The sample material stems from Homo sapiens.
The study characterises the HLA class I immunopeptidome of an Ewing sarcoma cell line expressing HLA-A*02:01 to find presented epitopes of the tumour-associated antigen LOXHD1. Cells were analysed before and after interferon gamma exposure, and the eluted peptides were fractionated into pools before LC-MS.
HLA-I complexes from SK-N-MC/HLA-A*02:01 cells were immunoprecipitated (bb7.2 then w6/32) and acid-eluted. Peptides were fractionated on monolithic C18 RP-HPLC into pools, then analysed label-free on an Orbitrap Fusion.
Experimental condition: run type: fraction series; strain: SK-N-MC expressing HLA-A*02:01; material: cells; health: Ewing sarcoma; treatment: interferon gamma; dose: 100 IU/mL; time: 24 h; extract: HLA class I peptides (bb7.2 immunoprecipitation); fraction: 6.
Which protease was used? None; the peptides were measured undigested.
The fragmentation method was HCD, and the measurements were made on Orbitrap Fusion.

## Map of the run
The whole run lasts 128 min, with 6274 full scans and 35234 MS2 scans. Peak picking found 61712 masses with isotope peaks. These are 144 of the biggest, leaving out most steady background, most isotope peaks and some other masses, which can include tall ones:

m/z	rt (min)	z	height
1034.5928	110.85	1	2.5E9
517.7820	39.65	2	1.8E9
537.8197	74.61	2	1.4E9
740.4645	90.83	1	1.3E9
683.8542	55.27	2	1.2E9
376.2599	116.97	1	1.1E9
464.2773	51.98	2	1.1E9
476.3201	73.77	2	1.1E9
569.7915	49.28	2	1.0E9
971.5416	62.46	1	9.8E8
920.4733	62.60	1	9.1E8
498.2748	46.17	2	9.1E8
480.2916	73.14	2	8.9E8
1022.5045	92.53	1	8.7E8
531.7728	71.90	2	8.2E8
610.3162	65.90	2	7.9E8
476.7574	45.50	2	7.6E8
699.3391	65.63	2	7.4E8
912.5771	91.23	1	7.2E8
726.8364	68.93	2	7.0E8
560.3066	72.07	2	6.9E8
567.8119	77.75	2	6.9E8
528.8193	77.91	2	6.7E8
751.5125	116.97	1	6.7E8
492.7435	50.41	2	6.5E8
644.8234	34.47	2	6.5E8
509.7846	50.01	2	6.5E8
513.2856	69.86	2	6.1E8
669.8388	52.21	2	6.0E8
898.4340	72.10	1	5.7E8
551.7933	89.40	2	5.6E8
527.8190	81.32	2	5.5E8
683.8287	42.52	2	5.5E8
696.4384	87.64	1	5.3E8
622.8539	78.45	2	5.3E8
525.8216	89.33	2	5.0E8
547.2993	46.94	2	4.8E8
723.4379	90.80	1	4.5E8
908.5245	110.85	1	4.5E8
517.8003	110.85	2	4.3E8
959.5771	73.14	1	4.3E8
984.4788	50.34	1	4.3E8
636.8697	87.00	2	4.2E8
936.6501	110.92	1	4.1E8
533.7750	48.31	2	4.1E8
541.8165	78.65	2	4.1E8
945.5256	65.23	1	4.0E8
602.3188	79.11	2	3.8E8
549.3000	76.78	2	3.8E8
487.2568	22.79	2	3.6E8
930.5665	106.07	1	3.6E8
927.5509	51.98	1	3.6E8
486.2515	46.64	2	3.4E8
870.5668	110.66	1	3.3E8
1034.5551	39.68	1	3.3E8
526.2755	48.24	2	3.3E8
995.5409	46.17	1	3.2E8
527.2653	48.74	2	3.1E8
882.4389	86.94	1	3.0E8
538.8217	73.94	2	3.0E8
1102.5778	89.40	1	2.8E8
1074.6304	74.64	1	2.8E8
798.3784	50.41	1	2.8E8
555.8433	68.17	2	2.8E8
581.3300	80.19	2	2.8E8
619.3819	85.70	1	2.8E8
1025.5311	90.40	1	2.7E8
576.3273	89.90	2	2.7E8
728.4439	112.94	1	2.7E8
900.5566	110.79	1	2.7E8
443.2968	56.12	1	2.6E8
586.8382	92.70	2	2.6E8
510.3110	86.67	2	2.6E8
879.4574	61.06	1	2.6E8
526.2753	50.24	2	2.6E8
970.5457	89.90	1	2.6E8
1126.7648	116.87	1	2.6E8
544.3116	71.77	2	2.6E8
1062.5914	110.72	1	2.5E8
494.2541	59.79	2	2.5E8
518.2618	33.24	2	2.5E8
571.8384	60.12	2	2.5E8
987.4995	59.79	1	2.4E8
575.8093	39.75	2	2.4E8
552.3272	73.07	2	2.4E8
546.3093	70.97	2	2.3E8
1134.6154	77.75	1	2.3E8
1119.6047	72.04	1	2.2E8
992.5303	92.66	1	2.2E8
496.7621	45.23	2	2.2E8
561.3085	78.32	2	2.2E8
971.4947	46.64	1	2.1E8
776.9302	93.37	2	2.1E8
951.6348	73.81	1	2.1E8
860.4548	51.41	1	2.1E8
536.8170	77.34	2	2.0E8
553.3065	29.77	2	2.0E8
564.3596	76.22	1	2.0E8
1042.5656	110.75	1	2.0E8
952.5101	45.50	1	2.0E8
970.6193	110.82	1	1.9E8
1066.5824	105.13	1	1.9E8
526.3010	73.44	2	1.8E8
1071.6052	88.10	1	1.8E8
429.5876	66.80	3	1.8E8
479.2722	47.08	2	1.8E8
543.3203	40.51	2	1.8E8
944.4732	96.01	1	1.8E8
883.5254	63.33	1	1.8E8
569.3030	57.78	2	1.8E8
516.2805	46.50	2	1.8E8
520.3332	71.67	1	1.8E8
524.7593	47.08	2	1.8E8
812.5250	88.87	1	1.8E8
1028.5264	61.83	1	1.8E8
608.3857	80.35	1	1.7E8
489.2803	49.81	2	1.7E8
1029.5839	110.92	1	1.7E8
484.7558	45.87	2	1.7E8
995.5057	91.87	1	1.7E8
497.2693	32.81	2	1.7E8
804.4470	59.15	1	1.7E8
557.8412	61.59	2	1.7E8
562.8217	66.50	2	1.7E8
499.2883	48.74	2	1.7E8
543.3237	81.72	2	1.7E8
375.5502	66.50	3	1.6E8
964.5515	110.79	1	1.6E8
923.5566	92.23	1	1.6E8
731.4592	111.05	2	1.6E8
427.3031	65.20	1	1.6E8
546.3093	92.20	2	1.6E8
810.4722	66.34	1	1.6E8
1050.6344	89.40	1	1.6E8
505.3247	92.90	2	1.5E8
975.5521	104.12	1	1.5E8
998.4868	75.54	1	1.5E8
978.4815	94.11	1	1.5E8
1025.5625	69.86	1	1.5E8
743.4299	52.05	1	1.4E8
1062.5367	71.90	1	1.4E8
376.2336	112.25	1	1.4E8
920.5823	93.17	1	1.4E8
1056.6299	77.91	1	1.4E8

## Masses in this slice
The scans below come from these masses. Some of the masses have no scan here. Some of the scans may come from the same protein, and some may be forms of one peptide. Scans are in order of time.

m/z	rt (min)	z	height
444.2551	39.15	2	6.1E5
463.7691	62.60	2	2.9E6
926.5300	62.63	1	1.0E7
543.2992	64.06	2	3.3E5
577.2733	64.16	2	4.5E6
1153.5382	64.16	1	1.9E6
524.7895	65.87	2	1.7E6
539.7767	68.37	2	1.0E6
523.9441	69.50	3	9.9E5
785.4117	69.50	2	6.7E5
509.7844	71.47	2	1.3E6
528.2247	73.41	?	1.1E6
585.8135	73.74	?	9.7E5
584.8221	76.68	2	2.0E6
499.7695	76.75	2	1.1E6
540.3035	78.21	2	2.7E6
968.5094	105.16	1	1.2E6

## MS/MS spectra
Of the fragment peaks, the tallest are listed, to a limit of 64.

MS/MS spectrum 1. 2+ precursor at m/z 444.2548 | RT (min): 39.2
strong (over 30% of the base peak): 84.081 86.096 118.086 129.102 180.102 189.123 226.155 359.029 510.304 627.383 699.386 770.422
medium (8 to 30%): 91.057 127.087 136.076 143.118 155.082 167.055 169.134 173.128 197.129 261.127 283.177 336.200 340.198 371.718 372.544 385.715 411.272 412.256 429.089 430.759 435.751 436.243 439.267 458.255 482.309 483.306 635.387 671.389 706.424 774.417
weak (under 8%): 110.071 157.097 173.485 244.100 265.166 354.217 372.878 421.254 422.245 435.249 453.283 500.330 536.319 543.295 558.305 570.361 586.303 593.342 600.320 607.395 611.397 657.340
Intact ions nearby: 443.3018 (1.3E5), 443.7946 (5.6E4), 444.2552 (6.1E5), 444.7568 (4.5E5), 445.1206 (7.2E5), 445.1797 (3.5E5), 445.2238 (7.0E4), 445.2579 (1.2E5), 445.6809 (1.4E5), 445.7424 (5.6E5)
Peak identities:
84.081 → imm(K-NH3)
86.096 → imm(L/I)
118.086 → y1
127.087 → int GP-CO
129.102 → int GV-CO
155.082 → int GP
157.097 → int GV
189.123 → y2
197.129 → b2-CH4SO
226.155 → int PK
261.127 → b2
283.177 → int GPK
340.198 → int GPKG
385.715 → b8(2+)
412.256 → precursor-CH4SO(2+)
435.249 → precursor-H2O(2+)
453.283 → int PKGVA
536.319 → b6-CH4SO
543.295 → b5
570.361 → y6
600.320 → b6
627.383 → y7
635.387 → b7-CH4SO
671.389 → a7
699.386 → b7
706.424 → b8-CH4SO
770.422 → b8
774.417 → y8
Possible identities:
1. LM(ox)GPKGVAV (firm, 99%)

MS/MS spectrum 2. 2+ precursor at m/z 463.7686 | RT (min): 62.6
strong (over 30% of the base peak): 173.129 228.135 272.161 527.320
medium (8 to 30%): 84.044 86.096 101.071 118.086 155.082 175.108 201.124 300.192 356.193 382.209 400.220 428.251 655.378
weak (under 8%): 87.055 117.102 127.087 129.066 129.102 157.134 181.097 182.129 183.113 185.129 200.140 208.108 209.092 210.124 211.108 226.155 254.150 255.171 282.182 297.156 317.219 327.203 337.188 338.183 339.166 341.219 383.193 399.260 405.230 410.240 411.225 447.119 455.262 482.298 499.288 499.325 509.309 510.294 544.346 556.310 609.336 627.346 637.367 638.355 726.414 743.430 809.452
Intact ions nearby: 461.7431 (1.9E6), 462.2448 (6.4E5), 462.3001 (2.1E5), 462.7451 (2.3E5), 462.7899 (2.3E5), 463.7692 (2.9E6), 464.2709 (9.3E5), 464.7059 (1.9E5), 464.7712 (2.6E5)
Peak identities:
84.044 → imm(Q-NH3)
86.096 → imm(L/I)
101.071 → imm(Q)
118.086 → y1
127.087 → int PG-CO
155.082 → int PG
173.129 → a2
175.108 → y2
183.113 → b2-H2O
200.140 → int VQ-CO
201.124 → b2
228.135 → int VQ
254.150 → y3-H2O
272.161 → y3
282.182 → b3-H2O
300.192 → b3
327.203 → int VQV
341.219 → int LVQ
356.193 → int QVQ
382.209 → y4-H2O
383.193 → y4-NH3
400.220 → y4
410.240 → b4-H2O
411.225 → b4-NH3
428.251 → b4
455.262 → int VQVQ
499.288 → y5
499.325 → a5
509.309 → b5-H2O
510.294 → b5-NH3
527.320 → b5
627.346 → y6
637.367 → b6-H2O
638.355 → b6-NH3
655.378 → b6
726.414 → y7
809.452 → b8
Possible identities:
1. SLVQVQPGV (firm, 99%)

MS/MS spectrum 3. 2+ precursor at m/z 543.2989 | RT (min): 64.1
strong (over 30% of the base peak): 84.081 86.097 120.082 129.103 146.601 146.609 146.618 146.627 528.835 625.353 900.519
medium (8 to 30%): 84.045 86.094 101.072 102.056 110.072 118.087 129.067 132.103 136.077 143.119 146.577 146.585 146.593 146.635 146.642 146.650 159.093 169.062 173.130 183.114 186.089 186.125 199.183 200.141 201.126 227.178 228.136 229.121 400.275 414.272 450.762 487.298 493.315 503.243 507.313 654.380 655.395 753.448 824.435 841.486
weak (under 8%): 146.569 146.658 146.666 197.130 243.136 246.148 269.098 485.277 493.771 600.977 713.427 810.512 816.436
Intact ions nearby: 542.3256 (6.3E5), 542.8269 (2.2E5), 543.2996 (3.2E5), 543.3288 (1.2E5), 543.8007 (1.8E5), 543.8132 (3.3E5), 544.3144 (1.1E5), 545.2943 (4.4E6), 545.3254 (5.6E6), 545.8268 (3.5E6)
Peak identities:
84.045 → imm(Q-NH3)
84.081 → imm(K-NH3)
101.072 → imm(Q)
118.087 → y1
120.082 → imm(F)
169.062 → b2-NH3
186.089 → b2
450.762 → y7(2+)
625.353 → y5
753.448 → y6
900.519 → y7
Possible identities:
1. GQFKFRFGV (fair, 80%)
2. other (speculative, 20%)

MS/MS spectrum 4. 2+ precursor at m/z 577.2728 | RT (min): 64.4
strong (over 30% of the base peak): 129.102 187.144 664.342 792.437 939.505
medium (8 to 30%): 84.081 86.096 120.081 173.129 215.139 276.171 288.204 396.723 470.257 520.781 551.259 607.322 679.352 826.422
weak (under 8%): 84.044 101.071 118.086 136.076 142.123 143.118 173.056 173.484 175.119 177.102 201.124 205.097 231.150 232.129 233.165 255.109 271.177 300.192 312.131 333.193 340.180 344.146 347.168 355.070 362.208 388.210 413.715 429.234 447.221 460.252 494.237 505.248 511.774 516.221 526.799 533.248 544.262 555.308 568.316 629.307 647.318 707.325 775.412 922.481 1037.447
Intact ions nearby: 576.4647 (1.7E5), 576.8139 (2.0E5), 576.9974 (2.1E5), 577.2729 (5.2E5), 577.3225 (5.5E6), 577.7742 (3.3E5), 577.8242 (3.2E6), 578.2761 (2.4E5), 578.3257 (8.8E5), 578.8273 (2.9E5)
Peak identities:
84.044 → imm(E-H2O)
86.096 → imm(L/I)
101.071 → imm(Q)
118.086 → y1
136.076 → imm(Y)
173.129 → a2
201.124 → b2
232.129 → y2
300.192 → b3
429.234 → b4
447.221 → y4
544.262 → b5
707.325 → b6
Possible identities:
1. SLVEDYSQNV (good, 90%)

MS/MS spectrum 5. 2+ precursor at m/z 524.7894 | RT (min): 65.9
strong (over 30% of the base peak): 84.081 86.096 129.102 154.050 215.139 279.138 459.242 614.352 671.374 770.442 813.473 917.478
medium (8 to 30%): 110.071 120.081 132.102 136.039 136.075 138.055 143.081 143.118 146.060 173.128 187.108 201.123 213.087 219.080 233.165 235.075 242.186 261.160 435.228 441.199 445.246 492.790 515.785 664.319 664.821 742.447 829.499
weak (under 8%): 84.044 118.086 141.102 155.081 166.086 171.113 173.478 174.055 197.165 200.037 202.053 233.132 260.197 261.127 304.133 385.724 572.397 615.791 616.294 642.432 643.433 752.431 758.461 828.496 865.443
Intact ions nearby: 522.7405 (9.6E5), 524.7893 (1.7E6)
Peak identities:
84.081 → imm(K-NH3)
86.096 → imm(L/I)
132.102 → y1
215.139 → y2-CH4SO
242.186 → b2
261.127 → y2-H2O
279.138 → y2
304.133 → int GVM(ox)
385.724 → b8(2+)
435.228 → y4
459.242 → b9(2+)
492.790 → precursor-CH4SO(2+)
515.785 → precursor-H2O(2+)
614.352 → b6
671.374 → b7
742.447 → a8
752.431 → b8-H2O
770.442 → b8
917.478 → b9
Possible identities:
1. KLSDGIGVM(ox)L (firm, 99%)

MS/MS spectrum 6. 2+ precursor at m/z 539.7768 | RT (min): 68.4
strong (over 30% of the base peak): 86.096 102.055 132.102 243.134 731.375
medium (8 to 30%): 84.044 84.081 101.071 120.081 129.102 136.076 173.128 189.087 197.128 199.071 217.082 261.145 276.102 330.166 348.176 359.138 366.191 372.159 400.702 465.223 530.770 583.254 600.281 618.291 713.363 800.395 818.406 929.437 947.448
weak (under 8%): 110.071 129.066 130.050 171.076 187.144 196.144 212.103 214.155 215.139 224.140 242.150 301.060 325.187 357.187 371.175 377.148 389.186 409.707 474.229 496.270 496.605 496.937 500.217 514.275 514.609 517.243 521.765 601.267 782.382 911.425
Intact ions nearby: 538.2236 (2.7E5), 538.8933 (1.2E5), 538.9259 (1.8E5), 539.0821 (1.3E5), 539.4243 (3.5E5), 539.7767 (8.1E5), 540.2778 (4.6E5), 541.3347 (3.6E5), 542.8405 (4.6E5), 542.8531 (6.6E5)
Peak identities:
84.044 → imm(E-H2O)
86.096 → imm(L/I)
101.071 → a1
102.055 → imm(E)
132.102 → y1
187.144 → int TL-CO
189.087 → int SE-CO
197.128 → int TL-H2O
199.071 → int SE-H2O
214.155 → a2
215.139 → int TL
217.082 → int SE
224.140 → b2-H2O
242.150 → b2
243.134 → y2-H2O
261.145 → y2
276.102 → int M(ox)Q
325.187 → b3-CH4SO
330.166 → y3-H2O
348.176 → y3
359.138 → int M(ox)QT-H2O
371.175 → b3-H2O
372.159 → b3-NH3
377.148 → int M(ox)QT
389.186 → b3
500.217 → b4-NH3
517.243 → b4
530.770 → precursor-H2O(2+)
600.281 → b5-H2O
601.267 → b5-NH3
618.291 → b5
713.363 → b6-H2O
731.375 → b6
800.395 → b7-H2O
818.406 → b7
929.437 → b8-H2O
947.448 → b8
Possible identities:
1. QIM(ox)QTLSEL (firm, 99%)

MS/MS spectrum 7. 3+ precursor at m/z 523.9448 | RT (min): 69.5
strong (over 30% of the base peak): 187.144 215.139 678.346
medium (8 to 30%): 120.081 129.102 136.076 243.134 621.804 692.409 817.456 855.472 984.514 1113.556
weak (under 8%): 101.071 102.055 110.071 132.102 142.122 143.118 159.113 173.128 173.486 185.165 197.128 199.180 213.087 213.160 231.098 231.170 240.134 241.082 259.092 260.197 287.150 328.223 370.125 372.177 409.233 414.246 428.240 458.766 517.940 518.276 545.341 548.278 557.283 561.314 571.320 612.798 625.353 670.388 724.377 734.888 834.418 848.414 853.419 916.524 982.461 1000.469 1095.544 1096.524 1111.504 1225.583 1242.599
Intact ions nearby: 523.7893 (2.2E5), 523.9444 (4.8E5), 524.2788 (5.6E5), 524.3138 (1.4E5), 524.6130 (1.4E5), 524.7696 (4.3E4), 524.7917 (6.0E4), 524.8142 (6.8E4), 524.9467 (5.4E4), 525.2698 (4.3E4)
Peak identities:
102.055 → imm(E)
120.081 → imm(F)
132.102 → y1
136.076 → imm(Y)
187.144 → a2
197.128 → b2-H2O
215.139 → b2
231.098 → int EE-CO
241.082 → int EE-H2O
243.134 → int LE
259.092 → int EE
260.197 → y2
328.223 → b3
372.177 → int LEE
414.246 → int REK
428.240 → y6(2+)
517.940 → precursor-H2O(3+)
518.276 → precursor-H2O(3+)+i
545.341 → y4
548.278 → y8-H2O(2+)
557.283 → y8(2+)
561.314 → int FREK
612.798 → y9-H2O(2+)
621.804 → y9(2+)
678.346 → y10(2+)
692.409 → y5
734.888 → y11(2+)
855.472 → y6
984.514 → y7
1095.544 → y8-H2O
1096.524 → y8-NH3
1113.556 → y8
1225.583 → y9-NH3
1242.599 → y9
Possible identities:
1. TLLEEEYFREKL (firm, 99%)

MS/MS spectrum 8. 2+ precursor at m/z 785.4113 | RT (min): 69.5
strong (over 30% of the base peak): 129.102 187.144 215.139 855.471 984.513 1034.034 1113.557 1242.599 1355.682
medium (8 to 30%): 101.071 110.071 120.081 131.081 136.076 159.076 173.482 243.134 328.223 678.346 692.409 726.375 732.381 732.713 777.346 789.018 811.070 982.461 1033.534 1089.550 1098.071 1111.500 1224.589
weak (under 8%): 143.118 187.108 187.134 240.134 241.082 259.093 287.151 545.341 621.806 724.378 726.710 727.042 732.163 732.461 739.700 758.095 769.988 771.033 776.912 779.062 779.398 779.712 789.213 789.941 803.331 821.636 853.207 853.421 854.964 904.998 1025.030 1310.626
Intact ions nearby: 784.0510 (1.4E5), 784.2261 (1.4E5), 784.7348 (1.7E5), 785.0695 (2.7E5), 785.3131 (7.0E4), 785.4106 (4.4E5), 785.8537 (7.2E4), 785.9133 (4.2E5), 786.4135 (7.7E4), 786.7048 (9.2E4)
The same neutral mass as scan 7, in a different charge state and at about the same time. Shared peaks include that scan's y4, y5, y6, y7, y8, y9, y9(2+) and y10(2+).
Peak identities:
120.081 → imm(F)
136.076 → imm(Y)
187.144 → a2
215.139 → b2
241.082 → int EE-H2O
243.134 → int LE
259.093 → int EE
328.223 → b3
545.341 → y4
621.806 → y9(2+)
678.346 → y10(2+)
692.409 → y5
726.375 → y11-NH3(2+)
855.471 → y6
984.513 → y7
1113.557 → y8
1224.589 → y9-H2O
1242.599 → y9
1310.626 → b10
1355.682 → y10
Possible identities:
1. TLLEEEYFREKL (firm, 99%)

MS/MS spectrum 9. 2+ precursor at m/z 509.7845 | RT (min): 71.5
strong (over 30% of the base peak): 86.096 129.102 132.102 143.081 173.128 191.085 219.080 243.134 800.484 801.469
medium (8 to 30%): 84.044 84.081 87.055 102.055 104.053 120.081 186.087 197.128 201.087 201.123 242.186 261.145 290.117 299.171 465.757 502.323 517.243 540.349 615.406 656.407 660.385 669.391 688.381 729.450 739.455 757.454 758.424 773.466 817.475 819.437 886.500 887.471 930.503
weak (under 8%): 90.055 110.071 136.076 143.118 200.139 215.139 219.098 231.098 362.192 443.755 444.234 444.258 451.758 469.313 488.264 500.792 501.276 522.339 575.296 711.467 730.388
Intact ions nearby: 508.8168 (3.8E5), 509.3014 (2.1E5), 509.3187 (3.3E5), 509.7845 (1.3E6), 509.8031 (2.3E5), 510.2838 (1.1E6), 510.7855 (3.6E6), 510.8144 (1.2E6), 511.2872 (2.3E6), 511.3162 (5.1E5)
Peak identities:
84.044 → imm(E-H2O)
84.081 → imm(K-NH3)
86.096 → imm(L/I)
87.055 → imm(N)
102.055 → imm(E)
104.053 → imm(M)
132.102 → y1
186.087 → int AN
191.085 → a2
219.080 → b2
242.186 → int LK
243.134 → y2-H2O
261.145 → y2
290.117 → b3
299.171 → int ANL
444.234 → b8(2+)
469.313 → int NLKI
502.323 → y4
517.243 → b5
615.406 → y5
729.450 → y6
758.424 → b7
800.484 → y7
887.471 → b8
Possible identities:
1. SMANLKIEL (firm, 99%)

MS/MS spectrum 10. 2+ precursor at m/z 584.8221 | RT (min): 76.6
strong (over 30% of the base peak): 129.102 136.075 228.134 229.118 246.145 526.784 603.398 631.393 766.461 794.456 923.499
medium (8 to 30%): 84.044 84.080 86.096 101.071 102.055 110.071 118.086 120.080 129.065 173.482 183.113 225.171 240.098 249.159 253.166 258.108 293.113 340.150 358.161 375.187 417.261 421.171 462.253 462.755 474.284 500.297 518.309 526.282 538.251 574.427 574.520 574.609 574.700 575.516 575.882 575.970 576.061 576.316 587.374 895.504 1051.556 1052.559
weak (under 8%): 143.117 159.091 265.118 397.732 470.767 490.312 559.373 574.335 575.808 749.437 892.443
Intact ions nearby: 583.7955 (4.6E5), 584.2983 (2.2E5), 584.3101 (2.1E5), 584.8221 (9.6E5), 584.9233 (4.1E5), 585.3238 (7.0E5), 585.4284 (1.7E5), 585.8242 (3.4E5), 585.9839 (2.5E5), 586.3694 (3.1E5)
Peak identities:
84.044 → imm(E-H2O)
86.096 → imm(L/I)
101.071 → imm(Q)
102.055 → imm(E)
118.086 → y1
120.080 → imm(F)
136.075 → imm(Y)
228.134 → y2-H2O
229.118 → y2-NH3
240.098 → int EQ-H2O
246.145 → y2
253.166 → b2-NH3
258.108 → int EQ
265.118 → int YE-CO
293.113 → int YE
358.161 → y3-NH3
375.187 → y3
397.732 → b6(2+)
417.261 → b3
421.171 → int YEQ
462.253 → b7(2+)
462.755 → b7(2+)+i
490.312 → a4
500.297 → b4-H2O
518.309 → b4
526.282 → b8(2+)
538.251 → y4
603.398 → a5
631.393 → b5
766.461 → a6
794.456 → b6
895.504 → a7
923.499 → b7
1051.556 → b8
1052.559 → b8+i
Possible identities:
1. RLFTLYEQV (firm, 99%)

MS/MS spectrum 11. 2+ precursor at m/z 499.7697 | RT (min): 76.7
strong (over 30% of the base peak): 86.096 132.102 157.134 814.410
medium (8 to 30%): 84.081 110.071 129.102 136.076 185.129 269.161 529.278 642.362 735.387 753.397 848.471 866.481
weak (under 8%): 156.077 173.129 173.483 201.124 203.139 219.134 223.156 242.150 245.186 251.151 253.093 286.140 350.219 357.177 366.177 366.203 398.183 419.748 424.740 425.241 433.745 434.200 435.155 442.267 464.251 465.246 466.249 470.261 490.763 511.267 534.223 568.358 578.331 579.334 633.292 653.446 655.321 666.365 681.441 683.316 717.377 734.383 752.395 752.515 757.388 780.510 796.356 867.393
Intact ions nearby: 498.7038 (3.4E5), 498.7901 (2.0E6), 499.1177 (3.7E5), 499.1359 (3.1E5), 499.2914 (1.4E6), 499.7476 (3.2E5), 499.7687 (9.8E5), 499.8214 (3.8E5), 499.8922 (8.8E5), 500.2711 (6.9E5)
Peak identities:
86.096 → imm(L/I)
110.071 → imm(H)
132.102 → y1
136.076 → imm(Y)
157.134 → a2
185.129 → b2
242.150 → b3
251.151 → y2-H2O
269.161 → y2
286.140 → int LGD
357.177 → b4
398.183 → int PYH
442.267 → a5
464.251 → y8(2+)
470.261 → b5
490.763 → precursor-H2O(2+)
511.267 → y4-H2O
529.278 → y4
642.362 → y5
757.388 → y6
814.410 → y7
Possible identities:
1. ALGDLPYHL (firm, 99%)
Likely interfering peptide: TAM(ox)DVVYAL [z=2] - y2 203.139, y3 366.203, b4 435.155, b5 534.223, b6 633.292, b7 796.356, b8 867.393

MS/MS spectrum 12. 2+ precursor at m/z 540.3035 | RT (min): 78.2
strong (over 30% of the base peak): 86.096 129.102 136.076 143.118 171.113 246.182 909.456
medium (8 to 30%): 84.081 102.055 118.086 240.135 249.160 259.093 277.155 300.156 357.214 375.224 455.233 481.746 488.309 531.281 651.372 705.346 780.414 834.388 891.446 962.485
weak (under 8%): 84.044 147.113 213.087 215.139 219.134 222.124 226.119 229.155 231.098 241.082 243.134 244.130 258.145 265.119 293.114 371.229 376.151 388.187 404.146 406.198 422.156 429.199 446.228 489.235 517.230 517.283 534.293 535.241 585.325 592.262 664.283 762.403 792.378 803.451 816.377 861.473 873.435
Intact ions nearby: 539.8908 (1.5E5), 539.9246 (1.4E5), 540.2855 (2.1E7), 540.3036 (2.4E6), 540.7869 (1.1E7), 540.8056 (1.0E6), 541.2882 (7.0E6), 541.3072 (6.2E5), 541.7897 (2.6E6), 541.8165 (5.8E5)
Peak identities:
84.081 → imm(K-NH3)
86.096 → imm(L/I)
118.086 → y1
136.076 → imm(Y)
219.134 → y2
249.160 → a2
277.155 → b2
803.451 → y7
861.473 → b7
Possible identities:
1. YLDLDKITV (tentative, 40%)
2. other (tentative, 60%)
Likely interfering peptide: GLEEYLEKV [z=2] - b2 171.113, y2 246.182, b3 300.156, y3 375.224, b4 429.199, y4 488.309, b5 592.262, y5 651.372, b6 705.346, y6 780.414, b7 834.388, y7 909.456, b8 962.485

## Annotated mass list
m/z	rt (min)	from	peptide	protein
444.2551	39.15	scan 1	LM(ox)GPKGVAV	TRIM3
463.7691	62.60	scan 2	SLVQVQPGV	BAG6
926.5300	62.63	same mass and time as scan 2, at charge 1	SLVQVQPGV	BAG6
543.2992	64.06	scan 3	GQFKFRFGV (uncertain)	TRIM3, if the peptide is right
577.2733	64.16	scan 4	SLVEDYSQNV	MSH6
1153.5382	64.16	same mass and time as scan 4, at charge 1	SLVEDYSQNV	MSH6
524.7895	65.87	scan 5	KLSDGIGVM(ox)L	MSH6
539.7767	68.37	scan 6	QIM(ox)QTLSEL	EXOC4
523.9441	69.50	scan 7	TLLEEEYFREKL	MSH6
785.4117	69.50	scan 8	TLLEEEYFREKL	MSH6
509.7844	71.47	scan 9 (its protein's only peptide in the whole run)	SMANLKIEL	WWC2 (rests on one peptide)
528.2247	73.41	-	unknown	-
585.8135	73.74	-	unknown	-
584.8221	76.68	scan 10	RLFTLYEQV	TEP1
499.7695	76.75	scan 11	ALGDLPYHL	TEP1
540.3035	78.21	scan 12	YLDLDKITV (only a guess)	RAD51AP1, if the peptide is right
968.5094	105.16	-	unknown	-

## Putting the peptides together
- Scans 4, 5, 7 and 8: 3 peptides of DNA mismatch repair protein Msh6 (MSH6, P52701). These scans cover residues 636-655 and 1251-1260 of its 1360 residues.
- Scans 10 and 11: 2 peptides of Telomerase protein component 1 (TEP1, Q99973). These scans cover residues 1373-1381 and 1541-1549 of its 2627 residues.